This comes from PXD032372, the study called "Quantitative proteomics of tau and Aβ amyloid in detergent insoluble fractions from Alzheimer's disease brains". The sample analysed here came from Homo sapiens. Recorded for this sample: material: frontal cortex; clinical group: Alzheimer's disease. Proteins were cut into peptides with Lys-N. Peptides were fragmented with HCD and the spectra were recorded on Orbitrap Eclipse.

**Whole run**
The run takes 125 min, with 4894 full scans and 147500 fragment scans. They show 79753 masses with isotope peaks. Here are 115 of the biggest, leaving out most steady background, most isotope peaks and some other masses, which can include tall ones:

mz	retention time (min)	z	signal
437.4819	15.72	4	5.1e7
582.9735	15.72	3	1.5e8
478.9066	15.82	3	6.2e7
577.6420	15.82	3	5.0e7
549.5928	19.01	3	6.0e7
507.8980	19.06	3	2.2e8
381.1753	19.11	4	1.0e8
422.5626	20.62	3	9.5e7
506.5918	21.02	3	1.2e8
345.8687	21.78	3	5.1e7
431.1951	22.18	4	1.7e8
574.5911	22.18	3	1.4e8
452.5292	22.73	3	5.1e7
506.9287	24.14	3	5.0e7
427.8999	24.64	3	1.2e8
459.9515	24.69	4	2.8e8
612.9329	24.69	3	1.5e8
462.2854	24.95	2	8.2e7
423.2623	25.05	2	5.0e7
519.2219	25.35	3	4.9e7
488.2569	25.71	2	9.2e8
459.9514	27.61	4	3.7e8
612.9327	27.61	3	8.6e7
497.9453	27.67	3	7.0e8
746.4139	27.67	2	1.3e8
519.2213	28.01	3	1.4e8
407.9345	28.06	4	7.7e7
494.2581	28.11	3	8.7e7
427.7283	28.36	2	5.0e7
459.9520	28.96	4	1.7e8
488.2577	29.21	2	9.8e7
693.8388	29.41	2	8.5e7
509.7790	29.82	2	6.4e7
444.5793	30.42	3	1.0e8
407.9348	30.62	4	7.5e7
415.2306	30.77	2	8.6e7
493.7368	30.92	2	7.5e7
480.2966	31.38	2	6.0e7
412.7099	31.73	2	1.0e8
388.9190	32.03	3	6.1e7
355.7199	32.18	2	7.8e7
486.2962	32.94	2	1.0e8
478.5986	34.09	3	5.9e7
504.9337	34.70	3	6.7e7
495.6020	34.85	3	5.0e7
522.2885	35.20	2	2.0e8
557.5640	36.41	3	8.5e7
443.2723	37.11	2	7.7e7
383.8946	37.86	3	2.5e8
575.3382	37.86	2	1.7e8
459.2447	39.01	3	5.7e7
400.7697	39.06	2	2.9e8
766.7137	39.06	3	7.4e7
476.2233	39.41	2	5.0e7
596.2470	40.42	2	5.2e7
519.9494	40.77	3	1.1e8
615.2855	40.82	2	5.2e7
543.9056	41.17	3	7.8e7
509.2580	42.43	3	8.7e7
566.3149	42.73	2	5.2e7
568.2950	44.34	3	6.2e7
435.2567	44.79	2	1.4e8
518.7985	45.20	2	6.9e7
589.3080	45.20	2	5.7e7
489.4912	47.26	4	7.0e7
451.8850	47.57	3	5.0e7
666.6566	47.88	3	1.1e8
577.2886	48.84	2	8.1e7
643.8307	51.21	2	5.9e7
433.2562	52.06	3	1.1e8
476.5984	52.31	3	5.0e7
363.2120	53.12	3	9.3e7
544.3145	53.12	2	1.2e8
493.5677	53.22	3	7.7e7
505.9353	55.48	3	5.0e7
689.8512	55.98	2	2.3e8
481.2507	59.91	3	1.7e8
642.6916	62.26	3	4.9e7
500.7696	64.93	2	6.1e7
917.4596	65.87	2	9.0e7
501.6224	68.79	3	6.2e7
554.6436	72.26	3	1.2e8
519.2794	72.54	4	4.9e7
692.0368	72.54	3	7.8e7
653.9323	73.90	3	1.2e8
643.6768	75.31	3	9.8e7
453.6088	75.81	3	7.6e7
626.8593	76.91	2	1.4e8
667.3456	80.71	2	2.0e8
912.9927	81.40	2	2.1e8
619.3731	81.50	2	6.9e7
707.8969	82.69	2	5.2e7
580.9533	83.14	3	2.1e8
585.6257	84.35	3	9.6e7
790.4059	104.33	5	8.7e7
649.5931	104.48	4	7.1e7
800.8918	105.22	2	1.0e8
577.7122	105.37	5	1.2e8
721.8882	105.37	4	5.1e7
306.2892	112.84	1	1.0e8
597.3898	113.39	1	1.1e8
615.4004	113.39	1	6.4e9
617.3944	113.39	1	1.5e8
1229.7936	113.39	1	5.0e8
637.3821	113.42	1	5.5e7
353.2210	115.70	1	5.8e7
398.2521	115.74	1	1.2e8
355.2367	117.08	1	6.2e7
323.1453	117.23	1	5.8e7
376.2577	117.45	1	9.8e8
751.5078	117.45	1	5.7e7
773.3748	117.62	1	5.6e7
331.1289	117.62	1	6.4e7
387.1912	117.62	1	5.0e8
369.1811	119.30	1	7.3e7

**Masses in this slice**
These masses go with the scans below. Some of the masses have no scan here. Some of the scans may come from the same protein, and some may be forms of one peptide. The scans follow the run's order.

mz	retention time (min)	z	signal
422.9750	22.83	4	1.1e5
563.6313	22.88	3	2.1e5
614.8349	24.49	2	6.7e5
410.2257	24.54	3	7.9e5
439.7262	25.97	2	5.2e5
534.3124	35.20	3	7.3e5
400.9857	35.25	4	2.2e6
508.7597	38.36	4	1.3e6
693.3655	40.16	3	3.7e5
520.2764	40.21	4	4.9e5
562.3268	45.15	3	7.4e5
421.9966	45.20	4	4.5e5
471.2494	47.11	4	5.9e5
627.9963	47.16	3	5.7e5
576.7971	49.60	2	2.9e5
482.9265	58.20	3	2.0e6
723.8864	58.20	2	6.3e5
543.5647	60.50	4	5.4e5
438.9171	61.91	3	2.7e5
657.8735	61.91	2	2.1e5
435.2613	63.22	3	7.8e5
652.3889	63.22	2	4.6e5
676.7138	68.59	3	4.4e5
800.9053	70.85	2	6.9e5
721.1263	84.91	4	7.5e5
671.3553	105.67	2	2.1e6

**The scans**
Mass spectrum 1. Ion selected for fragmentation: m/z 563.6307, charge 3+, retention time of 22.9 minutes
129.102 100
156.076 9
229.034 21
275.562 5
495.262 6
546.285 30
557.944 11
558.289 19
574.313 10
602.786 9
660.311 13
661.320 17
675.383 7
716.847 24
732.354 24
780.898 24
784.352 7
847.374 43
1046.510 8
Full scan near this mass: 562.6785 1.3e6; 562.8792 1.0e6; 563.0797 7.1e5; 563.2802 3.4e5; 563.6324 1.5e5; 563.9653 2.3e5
Match: KKLDSAAKDADERIE
Conf.: near certain
Protein: Dynactin subunit 1 (DCTN1, Q14203)
Fragment ions:
ion	m/z
b2++	129.102
y4	546.285
y11++	602.786
y12++	660.311
y5	661.320
y13++	716.847
y6	732.354
y14++	780.898
y7	847.374
y9	1046.510

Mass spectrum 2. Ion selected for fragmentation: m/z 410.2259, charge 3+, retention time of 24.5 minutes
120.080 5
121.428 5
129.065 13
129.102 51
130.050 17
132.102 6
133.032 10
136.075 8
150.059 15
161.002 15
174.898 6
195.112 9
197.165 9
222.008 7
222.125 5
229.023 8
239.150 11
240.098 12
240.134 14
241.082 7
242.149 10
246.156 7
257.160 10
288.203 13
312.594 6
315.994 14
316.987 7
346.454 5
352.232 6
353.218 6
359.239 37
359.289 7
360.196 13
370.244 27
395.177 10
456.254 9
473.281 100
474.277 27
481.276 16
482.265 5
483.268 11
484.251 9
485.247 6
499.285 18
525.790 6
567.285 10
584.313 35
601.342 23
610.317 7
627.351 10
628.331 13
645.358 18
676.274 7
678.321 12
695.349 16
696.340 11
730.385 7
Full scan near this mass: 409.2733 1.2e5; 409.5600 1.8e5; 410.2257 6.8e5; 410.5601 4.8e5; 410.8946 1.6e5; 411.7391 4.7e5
Match: KQLEEQNARL
Conf.: near certain
Protein: Dynactin subunit 1 (DCTN1, Q14203)
Fragment ions:
ion	m/z
b2-H2O++	120.080
y1	132.102
b2-H2O	239.150
b2-NH3	240.134
internal QL	242.149
b2	257.160
y2	288.203
b3-H2O	352.232
b3-NH3	353.218
y3	359.239
b3	370.244
y4-NH3	456.254
y4	473.281
b4-H2O	481.276
b4-NH3	482.265
b4	499.285
y5-NH3	584.313
y5	601.342
b5-H2O	610.317
b5	628.331
y6	730.385

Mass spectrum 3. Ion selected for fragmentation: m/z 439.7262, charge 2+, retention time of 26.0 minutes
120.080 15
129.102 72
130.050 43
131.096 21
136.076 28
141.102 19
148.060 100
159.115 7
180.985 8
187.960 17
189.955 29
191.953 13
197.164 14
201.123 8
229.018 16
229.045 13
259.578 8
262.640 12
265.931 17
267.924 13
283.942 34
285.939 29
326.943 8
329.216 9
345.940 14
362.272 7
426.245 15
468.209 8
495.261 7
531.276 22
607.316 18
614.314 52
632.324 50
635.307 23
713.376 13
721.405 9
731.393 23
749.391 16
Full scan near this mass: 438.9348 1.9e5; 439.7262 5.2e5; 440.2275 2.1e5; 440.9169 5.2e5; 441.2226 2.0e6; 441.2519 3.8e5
Match: KSLSDTVE
Conf.: very likely
Protein: Dynactin subunit 1 (DCTN1, Q14203)
Fragment ions:
ion	m/z
y1-H2O	130.050
y1	148.060
b3	329.216
b5	531.276
b6-H2O	614.314
b6	632.324
b7-H2O	713.376
b7	731.393

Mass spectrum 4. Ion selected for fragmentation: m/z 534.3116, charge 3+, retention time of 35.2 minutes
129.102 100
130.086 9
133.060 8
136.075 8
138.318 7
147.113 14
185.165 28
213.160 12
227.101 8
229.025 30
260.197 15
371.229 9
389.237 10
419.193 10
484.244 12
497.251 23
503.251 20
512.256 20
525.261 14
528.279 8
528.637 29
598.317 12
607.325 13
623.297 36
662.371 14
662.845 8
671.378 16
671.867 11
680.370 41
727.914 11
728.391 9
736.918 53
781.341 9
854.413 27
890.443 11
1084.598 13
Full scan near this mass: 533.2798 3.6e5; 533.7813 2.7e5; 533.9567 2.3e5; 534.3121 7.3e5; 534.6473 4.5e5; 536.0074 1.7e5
Match: KLEDRETVIKELK
Conf.: near certain
Protein: Dynactin subunit 1 (DCTN1, Q14203)
Fragment ions:
ion	m/z
y1-H2O	129.102
y1-NH3	130.086
y1	147.113
y2	260.197
b3	371.229
y3	389.237
prec-NH3+++	528.637
b11-H2O++	662.371
b11++	671.378
y11-NH3++	671.867
y11++	680.370
b12++	727.914
y12++	736.918
b9	1084.598

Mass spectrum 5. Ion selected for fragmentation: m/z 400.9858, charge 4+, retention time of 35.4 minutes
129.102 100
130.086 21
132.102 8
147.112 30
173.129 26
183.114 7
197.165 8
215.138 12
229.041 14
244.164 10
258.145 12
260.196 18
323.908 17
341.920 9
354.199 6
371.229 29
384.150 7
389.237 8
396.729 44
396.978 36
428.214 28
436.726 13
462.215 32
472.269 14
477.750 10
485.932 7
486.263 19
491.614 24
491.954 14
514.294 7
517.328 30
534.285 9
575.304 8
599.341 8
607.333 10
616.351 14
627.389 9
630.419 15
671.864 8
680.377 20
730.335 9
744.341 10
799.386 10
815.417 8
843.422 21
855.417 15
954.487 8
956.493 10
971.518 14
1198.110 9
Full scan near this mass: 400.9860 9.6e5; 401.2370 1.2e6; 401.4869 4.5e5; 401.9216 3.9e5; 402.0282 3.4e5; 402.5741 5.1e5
The same neutral mass as scan 4, at another charge and at about the same time. The peaks in common include scan 4's b3, y1, y2, y3 and y11++.
Match: KLEDRETVIKELK
Conf.: near certain
Protein: Dynactin subunit 1 (DCTN1, Q14203)
Fragment ions:
ion	m/z
y1-H2O	129.102
y1-NH3	130.086
y1	147.112
internal KE	258.145
y2	260.196
b3-NH3	354.199
b3	371.229
y3	389.237
prec-NH3++++	396.729
prec-NH3++++ M+1	396.978
b7-NH3++	428.214
b7++	436.726
b8-NH3++	477.750
internal RETV	486.263
y12+++	491.614
y4	517.328
b9-NH3++	534.285
y5	630.419
y11-NH3++	671.864
y11++	680.377
b7-NH3	855.417
b8-NH3	954.487
b8	971.518

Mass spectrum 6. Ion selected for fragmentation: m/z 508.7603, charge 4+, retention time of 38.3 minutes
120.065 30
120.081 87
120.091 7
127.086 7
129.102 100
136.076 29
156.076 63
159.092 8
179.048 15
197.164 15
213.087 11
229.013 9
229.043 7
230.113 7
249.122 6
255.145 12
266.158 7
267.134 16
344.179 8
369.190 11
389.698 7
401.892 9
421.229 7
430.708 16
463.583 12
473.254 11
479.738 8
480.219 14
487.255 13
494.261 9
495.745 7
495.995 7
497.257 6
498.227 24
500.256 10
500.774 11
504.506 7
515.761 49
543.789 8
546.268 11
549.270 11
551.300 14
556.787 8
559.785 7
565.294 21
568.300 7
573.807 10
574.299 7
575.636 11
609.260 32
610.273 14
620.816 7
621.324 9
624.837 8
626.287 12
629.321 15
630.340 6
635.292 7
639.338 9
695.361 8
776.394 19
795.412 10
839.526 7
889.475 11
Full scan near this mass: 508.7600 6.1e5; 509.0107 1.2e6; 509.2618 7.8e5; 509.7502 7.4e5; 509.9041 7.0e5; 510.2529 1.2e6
Match: KIETWHKPDLGTQENVH
Conf.: near certain
Protein: Phosphatidylinositol transfer protein alpha isoform (PITPNA, Q00169)
Fragment ions:
ion	m/z
y1	156.076
imm(W)	159.092
y2	255.145
internal IET	344.179
y3	369.190
b6-NH3++	389.698
y4-H2O	480.219
y4	498.227
prec-NH3++++	504.506
b9-NH3++	559.785
b9++	568.300
y5-NH3	609.260
b10++	624.837
y5	626.287
b12-NH3++	695.361
b6	795.412

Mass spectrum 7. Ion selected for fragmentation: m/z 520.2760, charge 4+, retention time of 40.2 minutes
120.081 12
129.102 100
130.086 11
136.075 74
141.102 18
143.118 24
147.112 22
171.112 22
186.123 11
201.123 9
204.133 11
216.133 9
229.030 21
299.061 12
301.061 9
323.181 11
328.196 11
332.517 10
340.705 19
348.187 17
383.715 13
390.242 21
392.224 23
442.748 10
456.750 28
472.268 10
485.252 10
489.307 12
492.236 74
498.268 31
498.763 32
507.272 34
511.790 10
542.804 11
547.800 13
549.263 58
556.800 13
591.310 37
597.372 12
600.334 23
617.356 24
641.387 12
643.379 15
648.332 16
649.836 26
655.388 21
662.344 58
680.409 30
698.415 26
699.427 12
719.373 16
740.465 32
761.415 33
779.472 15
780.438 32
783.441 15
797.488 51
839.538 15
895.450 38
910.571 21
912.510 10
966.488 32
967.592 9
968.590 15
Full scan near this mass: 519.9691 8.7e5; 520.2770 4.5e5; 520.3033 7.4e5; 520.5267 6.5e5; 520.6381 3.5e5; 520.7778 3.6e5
Match: KRVEAAQETVADYQQTIK
Conf.: near certain
Protein: Dynactin subunit 1 (DCTN1, Q14203)
Fragment ions:
ion	m/z
y1-H2O	129.102
y1-NH3	130.086
imm(Y)	136.075
y1	147.112
b6++	328.196
b7-NH3++	383.715
b7++	392.224
b8++	456.750
y4-NH3	472.268
y4	489.307
b9-H2O++	498.268
b9-NH3++	498.763
b9++	507.272
b10-H2O++	547.800
b10++	556.800
y5-NH3	600.334
y5	617.356
y11++	648.332
b12++	649.836
b6	655.388
y6	780.438
b7	783.441
y7	895.450
y8	966.488

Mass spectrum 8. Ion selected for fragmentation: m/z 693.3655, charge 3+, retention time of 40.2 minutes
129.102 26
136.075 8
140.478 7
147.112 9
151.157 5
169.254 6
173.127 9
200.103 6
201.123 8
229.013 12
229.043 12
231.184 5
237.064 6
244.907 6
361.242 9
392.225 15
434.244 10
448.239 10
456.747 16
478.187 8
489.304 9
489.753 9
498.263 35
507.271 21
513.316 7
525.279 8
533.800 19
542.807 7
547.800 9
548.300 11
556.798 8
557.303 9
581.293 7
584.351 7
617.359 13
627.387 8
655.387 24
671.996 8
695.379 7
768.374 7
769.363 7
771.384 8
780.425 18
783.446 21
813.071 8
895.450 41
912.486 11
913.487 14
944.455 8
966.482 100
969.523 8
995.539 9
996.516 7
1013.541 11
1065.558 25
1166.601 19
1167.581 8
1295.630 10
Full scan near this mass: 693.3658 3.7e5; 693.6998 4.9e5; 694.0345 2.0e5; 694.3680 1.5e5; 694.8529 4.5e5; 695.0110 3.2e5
The same neutral mass as scan 7, in a different charge state and at about the same time. The peaks in common include scan 7's b9++, b10++, y1, y4, y5, y6, y7 and y8.
Match: KRVEAAQETVADYQQTIK
Conf.: near certain
Protein: Dynactin subunit 1 (DCTN1, Q14203)
Fragment ions:
ion	m/z
y1-H2O	129.102
imm(Y)	136.075
y1	147.112
internal TV-CO	173.127
internal AQ	200.103
internal TV	201.123
y3	361.242
b7++	392.225
b8-NH3++	448.239
b8++	456.747
y4	489.304
b9-H2O++	498.263
b9++	507.271
b4	513.316
b10-H2O++	547.800
b10-NH3++	548.300
b10++	556.798
b10++ M+1	557.303
b5	584.351
y5	617.359
a6	627.387
b6	655.387
y6	780.425
b7	783.446
y7	895.450
b8	912.486
y8	966.482
b9-NH3	996.516
b9	1013.541
y9	1065.558
y10	1166.601
y11	1295.630

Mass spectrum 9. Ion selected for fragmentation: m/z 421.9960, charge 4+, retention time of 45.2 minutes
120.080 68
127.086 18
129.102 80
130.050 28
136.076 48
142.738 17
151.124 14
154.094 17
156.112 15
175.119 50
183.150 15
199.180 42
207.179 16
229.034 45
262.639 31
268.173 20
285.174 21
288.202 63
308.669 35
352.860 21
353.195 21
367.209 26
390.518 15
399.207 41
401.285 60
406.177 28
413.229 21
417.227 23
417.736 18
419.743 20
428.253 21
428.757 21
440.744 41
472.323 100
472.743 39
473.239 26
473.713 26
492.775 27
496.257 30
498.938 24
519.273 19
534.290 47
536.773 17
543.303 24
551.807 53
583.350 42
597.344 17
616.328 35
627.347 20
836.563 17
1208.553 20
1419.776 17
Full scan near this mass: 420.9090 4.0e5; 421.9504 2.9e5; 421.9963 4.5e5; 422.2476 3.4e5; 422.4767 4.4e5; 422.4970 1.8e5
Match: KVQTRLEETQALLR
Conf.: near certain
Protein: Dynactin subunit 1 (DCTN1, Q14203)
Fragment ions:
ion	m/z
y1	175.119
y2	288.202
y3	401.285
prec-NH3++++	417.736
b7-NH3++	419.743
b7++	428.253
b7++ M+1	428.757
y4	472.323
b8++	492.775
b9-H2O++	534.290
b9++	543.303
y5-NH3	583.350

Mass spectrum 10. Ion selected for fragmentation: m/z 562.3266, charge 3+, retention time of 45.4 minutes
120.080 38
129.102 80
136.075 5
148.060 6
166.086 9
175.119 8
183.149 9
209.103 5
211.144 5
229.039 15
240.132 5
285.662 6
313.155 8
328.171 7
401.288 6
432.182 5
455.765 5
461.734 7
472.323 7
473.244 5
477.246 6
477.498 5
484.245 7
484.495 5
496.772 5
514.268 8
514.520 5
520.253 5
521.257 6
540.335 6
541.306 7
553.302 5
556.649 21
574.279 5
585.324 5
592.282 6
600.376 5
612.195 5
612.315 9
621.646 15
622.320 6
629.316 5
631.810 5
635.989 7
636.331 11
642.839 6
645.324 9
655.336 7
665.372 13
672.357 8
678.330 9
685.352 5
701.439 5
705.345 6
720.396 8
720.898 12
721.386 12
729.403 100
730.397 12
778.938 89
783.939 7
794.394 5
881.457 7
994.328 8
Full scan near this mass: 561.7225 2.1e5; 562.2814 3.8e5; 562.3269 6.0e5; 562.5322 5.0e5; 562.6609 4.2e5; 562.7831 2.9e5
Same neutral mass as scan 9, at another charge and at about the same time. The peaks in common include scan 9's y1, y3 and y4.
Match: KVQTRLEETQALLR
Conf.: near certain
Protein: Dynactin subunit 1 (DCTN1, Q14203)
Fragment ions:
ion	m/z
y1	175.119
b2-NH3	211.144
y3	401.288
y4	472.323
prec-NH3+++	556.649
y5	600.376
b11++	642.839
y11++	665.372
y6	701.439
y12-H2O++	720.396
y12-NH3++	720.898
y12++	729.403
y13++	778.938

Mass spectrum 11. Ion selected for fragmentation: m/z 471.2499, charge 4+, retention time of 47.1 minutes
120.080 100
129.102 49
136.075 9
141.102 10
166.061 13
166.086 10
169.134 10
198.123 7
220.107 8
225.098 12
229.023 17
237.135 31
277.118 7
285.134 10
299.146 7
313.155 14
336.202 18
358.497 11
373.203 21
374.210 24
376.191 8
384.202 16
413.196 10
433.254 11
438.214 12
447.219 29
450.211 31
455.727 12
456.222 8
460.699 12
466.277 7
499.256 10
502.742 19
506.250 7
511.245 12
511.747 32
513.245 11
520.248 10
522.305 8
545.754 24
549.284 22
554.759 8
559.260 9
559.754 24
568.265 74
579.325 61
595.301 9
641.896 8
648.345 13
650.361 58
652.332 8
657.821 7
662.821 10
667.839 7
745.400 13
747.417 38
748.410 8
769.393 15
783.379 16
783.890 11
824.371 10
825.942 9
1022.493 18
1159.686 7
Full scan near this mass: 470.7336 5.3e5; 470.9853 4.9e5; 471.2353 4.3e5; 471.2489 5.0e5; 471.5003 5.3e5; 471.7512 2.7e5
Match: KLSHEGPGSELPAGALYR
Conf.: very likely
Protein: Dynactin subunit 1 (DCTN1, Q14203)
Fragment ions:
ion	m/z
imm(Y)	136.075
y7++	374.210
y3-H2O	433.254
b9-H2O++	438.214
b9++	447.219
b4	466.277
b10-H2O++	502.742
b10++	511.747
y4	522.305
y5	579.325
y6	650.361
b6	652.332
y7	747.417
b10	1022.493

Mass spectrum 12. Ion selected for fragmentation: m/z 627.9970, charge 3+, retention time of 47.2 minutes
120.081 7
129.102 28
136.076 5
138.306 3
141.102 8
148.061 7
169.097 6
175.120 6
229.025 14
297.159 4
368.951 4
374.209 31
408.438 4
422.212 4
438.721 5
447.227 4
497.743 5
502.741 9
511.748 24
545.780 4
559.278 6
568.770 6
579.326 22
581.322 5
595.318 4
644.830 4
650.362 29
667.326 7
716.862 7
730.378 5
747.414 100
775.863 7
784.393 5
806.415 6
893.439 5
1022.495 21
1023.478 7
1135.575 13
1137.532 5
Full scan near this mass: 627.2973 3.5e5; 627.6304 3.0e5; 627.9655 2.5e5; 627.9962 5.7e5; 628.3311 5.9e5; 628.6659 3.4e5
The same neutral mass as scan 11, in a different charge state and at about the same time. The peaks in common include scan 11's b9++, b10, b10++, y5, y6, y7 and y7++.
Match: KLSHEGPGSELPAGALYR
Conf.: very likely
Protein: Dynactin subunit 1 (DCTN1, Q14203)
Fragment ions:
ion	m/z
imm(Y)	136.076
internal PA-CO	141.102
internal PA	169.097
y1	175.120
y7++	374.209
b9++	447.227
b10-H2O++	502.741
b10++	511.748
y5	579.326
b5	595.318
y6	650.362
y7	747.414
b8	806.415
b9	893.439
b10	1022.495
b11	1135.575

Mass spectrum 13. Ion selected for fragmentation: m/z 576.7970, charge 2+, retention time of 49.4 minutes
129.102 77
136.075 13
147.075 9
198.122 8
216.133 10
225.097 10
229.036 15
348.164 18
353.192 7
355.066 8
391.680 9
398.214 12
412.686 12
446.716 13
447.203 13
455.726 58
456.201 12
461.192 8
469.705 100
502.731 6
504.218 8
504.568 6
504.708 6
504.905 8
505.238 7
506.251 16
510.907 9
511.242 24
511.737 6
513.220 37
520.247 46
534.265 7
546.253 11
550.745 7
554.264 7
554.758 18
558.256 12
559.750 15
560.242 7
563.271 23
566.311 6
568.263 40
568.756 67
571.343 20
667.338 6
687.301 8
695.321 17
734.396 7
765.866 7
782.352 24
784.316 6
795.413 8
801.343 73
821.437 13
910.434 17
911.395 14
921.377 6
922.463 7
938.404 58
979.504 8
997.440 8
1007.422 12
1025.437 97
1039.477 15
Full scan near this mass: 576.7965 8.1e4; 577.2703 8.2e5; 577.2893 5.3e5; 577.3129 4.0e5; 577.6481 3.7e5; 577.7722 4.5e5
Match: no confident match

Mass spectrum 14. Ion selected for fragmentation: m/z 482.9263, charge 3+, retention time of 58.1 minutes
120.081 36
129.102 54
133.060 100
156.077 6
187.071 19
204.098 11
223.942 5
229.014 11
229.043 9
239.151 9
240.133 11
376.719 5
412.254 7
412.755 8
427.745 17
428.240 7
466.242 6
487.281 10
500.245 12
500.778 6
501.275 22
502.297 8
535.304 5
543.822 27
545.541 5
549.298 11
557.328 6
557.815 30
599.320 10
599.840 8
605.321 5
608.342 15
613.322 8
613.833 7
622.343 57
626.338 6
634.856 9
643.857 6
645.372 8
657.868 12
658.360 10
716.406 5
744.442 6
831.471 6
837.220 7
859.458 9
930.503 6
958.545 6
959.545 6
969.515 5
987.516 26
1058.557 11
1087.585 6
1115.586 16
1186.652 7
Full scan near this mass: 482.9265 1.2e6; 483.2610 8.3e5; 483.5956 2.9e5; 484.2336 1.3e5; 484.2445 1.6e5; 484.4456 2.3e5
Match: KQQDVVRFLEAN
Conf.: near certain
Protein: SH3 domain-binding glutamic acid-rich-like protein 2 (SH3BGRL2, Q9UJC5)
Fragment ions:
ion	m/z
b2-H2O++	120.081
y1	133.060
y2-NH3	187.071
y2	204.098
b2-H2O	239.151
b2-NH3	240.133
b7++	427.745
b4	500.245
b8++	501.275
b9++	557.815
b5	599.320
b10-NH3++	613.833
b10++	622.343
b11++	657.868
y8-NH3	930.503

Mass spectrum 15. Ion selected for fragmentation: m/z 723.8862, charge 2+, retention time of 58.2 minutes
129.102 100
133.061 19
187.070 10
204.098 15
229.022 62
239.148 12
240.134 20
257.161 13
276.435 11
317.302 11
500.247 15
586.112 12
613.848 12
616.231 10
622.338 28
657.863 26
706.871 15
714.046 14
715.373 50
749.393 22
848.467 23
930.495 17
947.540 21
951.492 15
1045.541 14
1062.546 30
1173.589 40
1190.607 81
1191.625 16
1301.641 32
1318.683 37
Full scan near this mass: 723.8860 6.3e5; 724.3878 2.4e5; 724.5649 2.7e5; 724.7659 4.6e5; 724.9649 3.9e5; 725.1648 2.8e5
Same neutral mass as scan 14, at another charge and at about the same time. The peaks in common include that scan's b4, b10++, b11++, y1 and y2.
Match: KQQDVVRFLEAN
Conf.: near certain
Protein: SH3 domain-binding glutamic acid-rich-like protein 2 (SH3BGRL2, Q9UJC5)
Fragment ions:
ion	m/z
y1	133.061
y2-NH3	187.070
y2	204.098
b2-H2O	239.148
b2-NH3	240.134
b2	257.161
b4	500.247
b10++	622.338
b11++	657.863
prec-NH3++	715.373
y6	749.393
y7	848.467
y8-NH3	930.495
y8	947.540
y9-NH3	1045.541
y9	1062.546
y10-NH3	1173.589
y10	1190.607
y11-NH3	1301.641
y11	1318.683

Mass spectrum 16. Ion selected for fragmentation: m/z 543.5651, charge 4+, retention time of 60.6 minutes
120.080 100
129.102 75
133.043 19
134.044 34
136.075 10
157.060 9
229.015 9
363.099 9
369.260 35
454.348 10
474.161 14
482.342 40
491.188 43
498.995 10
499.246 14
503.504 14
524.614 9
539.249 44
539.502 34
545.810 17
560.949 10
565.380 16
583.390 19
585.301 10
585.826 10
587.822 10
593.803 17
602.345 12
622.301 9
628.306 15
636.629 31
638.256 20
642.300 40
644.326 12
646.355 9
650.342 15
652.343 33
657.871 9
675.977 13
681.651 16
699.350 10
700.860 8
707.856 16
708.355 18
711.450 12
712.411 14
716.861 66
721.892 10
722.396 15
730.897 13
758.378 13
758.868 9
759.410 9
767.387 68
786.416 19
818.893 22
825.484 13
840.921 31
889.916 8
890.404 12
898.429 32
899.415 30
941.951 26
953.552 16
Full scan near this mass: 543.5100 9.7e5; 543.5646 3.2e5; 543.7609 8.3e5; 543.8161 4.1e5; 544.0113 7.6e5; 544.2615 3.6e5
Match: RLVLTQEQLHQLHSRLIS
Conf.: near certain
Protein: Dynactin subunit 1 (DCTN1, Q14203)
Fragment ions:
ion	m/z
b3	369.260
a4	454.348
b4	482.342
y9++	545.810
b5-H2O	565.380
b5	583.390
y10++	602.345
y11-NH3++	657.871
b6	711.450
y6	712.411
y12-H2O++	721.892
y12-NH3++	722.396
y12++	730.897
y13-NH3++	786.416
y7	825.484
y8	953.552

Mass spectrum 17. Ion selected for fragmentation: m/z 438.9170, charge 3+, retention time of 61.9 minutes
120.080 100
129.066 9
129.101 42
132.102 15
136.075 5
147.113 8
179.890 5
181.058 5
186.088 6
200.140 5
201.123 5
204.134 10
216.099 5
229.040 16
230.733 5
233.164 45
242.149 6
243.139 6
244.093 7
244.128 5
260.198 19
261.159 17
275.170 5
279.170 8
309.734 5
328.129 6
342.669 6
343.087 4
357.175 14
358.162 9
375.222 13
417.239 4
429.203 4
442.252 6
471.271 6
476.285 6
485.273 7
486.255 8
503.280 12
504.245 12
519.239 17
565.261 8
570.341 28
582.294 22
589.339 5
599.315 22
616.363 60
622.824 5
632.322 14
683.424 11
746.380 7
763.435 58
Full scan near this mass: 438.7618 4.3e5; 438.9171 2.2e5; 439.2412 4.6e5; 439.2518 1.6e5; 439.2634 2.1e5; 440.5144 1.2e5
Match: KWVGVILDEAKG
Conf.: very likely
Protein: Dynactin subunit 1 (DCTN1, Q14203)
Fragment ions:
ion	m/z
y2	204.134
y3	275.170
y9-H2O++	442.252
b4	471.271
y5	519.239
b5	570.341
y6	632.322
b6	683.424

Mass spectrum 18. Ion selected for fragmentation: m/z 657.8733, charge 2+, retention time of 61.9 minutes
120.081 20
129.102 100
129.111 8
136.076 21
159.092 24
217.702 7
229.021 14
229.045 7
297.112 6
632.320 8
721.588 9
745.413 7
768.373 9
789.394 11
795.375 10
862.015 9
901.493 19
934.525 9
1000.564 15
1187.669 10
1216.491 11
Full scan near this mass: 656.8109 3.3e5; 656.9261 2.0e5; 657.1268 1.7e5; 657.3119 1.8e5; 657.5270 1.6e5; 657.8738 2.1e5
Match: KWVGVILDEAKG
Conf.: very likely
Protein: Dynactin subunit 1 (DCTN1, Q14203)
Fragment ions:
ion	m/z
imm(W)	159.092
y6	632.320
y7	745.413
y9	901.493
y10	1000.564

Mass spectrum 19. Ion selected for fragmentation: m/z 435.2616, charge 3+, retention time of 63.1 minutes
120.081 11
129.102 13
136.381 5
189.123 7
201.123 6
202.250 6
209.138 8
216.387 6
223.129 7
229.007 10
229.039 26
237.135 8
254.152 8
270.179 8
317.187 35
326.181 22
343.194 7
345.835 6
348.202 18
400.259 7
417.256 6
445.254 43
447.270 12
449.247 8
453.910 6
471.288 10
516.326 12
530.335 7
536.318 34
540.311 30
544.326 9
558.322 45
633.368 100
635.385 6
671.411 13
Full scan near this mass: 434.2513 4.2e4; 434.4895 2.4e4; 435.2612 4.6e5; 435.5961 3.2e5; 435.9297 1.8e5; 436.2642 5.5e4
Match: KASLASLPPLHVA
Conf.: near certain
Protein: Dynactin subunit 1 (DCTN1, Q14203)
Fragment ions:
ion	m/z
y2	189.123
internal SL	201.123
internal HV-CO	209.138
internal HV	237.135
y6++	317.187
y3	326.181
internal ASLA	343.194
internal PLH	348.202
b4	400.259
internal PPLH	445.254
internal PLHV	447.270
b5	471.288
y5	536.318
b6-H2O	540.311
internal PPLHV	544.326
b6	558.322
y6	633.368
b7	671.411

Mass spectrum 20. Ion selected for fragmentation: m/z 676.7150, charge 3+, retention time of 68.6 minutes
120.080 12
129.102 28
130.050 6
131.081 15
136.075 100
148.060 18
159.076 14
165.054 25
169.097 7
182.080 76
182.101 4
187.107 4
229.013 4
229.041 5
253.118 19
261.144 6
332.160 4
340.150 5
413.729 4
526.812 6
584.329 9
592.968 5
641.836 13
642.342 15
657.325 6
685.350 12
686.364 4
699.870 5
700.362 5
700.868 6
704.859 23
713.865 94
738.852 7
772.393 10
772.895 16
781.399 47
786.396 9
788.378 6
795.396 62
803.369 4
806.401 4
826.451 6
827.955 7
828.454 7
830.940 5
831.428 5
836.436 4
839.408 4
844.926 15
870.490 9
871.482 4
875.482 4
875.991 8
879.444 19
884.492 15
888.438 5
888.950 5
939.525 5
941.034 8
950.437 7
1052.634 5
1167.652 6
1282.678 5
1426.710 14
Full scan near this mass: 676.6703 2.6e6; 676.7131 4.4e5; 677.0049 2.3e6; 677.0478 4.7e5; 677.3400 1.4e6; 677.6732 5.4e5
Match: KIKGEELSEANVRLSLLE
Conf.: toss-up
Protein: Dynactin subunit 1 (DCTN1, Q14203), if the peptide is right
Fragment ions:
ion	m/z
y1-H2O	130.050
y1	148.060
y2	261.144
b15++	827.955
b15++ M+1	828.454
b16-H2O++	875.482
b16-NH3++	875.991
b16++	884.492
b17++	941.034

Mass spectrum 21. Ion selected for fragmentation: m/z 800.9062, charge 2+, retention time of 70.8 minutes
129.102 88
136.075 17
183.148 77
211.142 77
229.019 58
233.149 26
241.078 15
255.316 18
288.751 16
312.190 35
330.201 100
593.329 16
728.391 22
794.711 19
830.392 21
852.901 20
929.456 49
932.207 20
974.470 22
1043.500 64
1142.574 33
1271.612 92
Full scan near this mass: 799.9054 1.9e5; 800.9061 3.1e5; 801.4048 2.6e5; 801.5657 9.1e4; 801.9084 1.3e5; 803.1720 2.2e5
Match: KDQLDETVNVEPLT
Conf.: very likely
Protein: Dynactin subunit 1 (DCTN1, Q14203)
Fragment ions:
ion	m/z
internal PL-CO	183.148
internal PL	211.142
y2	233.149
y3-H2O	312.190
y3	330.201
b7	830.392
b8	929.456
b9	1043.500
b10	1142.574
b11	1271.612

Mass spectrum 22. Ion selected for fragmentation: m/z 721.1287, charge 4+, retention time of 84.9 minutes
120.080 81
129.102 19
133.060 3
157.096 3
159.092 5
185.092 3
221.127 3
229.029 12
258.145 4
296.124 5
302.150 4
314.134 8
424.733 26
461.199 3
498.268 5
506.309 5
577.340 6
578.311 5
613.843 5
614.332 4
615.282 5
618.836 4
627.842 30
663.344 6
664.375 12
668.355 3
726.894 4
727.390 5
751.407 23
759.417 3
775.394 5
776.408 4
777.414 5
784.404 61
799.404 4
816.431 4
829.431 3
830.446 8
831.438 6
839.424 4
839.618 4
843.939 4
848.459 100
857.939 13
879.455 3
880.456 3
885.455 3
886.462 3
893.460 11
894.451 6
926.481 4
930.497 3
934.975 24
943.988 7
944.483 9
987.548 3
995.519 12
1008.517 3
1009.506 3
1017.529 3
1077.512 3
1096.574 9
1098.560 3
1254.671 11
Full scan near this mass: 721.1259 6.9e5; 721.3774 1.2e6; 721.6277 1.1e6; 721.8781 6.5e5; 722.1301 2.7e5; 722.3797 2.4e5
Match: KETVSQRPGATVPTDFATFPSSAFLRA
Conf.: very likely
Protein: Dynactin subunit 1 (DCTN1, Q14203)
Fragment ions:
ion	m/z
imm(F)	120.080
internal PS-CO	157.096
internal PS	185.092
b2	258.145
internal PTD-H2O	296.124
internal PTD	314.134
y8++	424.733
internal PTDF	461.199
y9++	498.268
y4	506.309
y5	577.340
b11++	578.311
b12-H2O++	618.836
b12++	627.842
y6	664.375
b14++	726.894
b14++ M+1	727.390
y7	751.407
b15-H2O++	775.394
b15++	784.404
y8-H2O	830.446
y8-NH3	831.438
y8	848.459
b16++	857.939
b25+++	879.455
b17++	893.460
b18-H2O++	934.975
b18++	943.988
b18++ M+1	944.483
y9	995.519
b19-H2O++	1008.517
b19++	1017.529
y10	1096.574
b12	1254.671

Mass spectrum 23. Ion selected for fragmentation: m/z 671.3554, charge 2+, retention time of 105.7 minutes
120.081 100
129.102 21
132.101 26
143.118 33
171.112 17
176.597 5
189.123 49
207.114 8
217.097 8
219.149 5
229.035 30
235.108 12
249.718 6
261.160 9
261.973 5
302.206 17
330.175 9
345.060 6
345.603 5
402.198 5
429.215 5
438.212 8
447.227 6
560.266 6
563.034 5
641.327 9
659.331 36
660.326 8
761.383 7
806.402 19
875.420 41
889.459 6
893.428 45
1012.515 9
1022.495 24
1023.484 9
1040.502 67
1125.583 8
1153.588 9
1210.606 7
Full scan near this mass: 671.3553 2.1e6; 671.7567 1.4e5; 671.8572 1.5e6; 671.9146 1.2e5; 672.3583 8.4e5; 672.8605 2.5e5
Match: KESNTVFSFLGL
Conf.: near certain
Protein: SH3 domain-binding glutamic acid-rich-like protein 2 (SH3BGRL2, Q9UJC5)
Fragment ions:
ion	m/z
imm(F)	120.081
y1	132.101
y2-H2O	171.112
y2	189.123
internal FS-CO	207.114
internal FS-H2O	217.097
internal FS	235.108
internal FL	261.160
y3	302.206
b6++	330.175
internal SNTV	402.198
b8-H2O++	438.212
b8++	447.227
b5	560.266
b6-H2O	641.327
b6	659.331
b7	806.402
b8-H2O	875.420
b8	893.428
b9-H2O	1022.495
b9-NH3	1023.484
b9	1040.502
b10	1153.588
b11	1210.606

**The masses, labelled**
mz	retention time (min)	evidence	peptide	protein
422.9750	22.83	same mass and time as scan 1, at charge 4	KKLDSAAKDADERIE	DCTN1
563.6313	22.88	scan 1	KKLDSAAKDADERIE	DCTN1
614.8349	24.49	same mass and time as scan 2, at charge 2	KQLEEQNARL	DCTN1
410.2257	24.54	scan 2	KQLEEQNARL	DCTN1
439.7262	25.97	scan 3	KSLSDTVE	DCTN1
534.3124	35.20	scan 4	KLEDRETVIKELK	DCTN1
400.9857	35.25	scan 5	KLEDRETVIKELK	DCTN1
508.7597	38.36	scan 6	KIETWHKPDLGTQENVH	PITPNA
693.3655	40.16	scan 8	KRVEAAQETVADYQQTIK	DCTN1
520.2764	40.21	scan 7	KRVEAAQETVADYQQTIK	DCTN1
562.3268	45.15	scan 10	KVQTRLEETQALLR	DCTN1
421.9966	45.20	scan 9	KVQTRLEETQALLR	DCTN1
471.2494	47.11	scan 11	KLSHEGPGSELPAGALYR	DCTN1
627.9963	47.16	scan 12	KLSHEGPGSELPAGALYR	DCTN1
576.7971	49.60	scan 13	unlabelled	-
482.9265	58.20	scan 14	KQQDVVRFLEAN	SH3BGRL2
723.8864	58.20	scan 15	KQQDVVRFLEAN	SH3BGRL2
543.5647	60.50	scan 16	RLVLTQEQLHQLHSRLIS	DCTN1
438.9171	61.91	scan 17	KWVGVILDEAKG	DCTN1
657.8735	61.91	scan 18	KWVGVILDEAKG	DCTN1
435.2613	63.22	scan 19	KASLASLPPLHVA	DCTN1
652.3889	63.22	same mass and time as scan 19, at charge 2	KASLASLPPLHVA	DCTN1
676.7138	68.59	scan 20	KIKGEELSEANVRLSLLE (uncertain)	DCTN1, if the peptide is right
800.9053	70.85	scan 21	KDQLDETVNVEPLT	DCTN1
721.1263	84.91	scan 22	KETVSQRPGATVPTDFATFPSSAFLRA	DCTN1
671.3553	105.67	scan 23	KESNTVFSFLGL	SH3BGRL2

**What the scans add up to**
- Scans 1, 2, 3, 4, 5, 7, 8, 9, 10, 11, 12, 16, 17, 18, 19, 21 and 22: 12 peptides of Dynactin subunit 1 (DCTN1, Q14203). These scans cover residues 56-67, 361-370, 501-518, 708-721, 944-956, 978-1006, 1120-1150, 1193-1200, 1208-1234 and 1261-1278 of its 1278 residues. Scan 20 may belong here too.
- Scans 14, 15 and 23: 2 peptides of SH3 domain-binding glutamic acid-rich-like protein 2 (SH3BGRL2, Q9UJC5). These scans cover residues 19-30 and 86-97 of its 107 residues.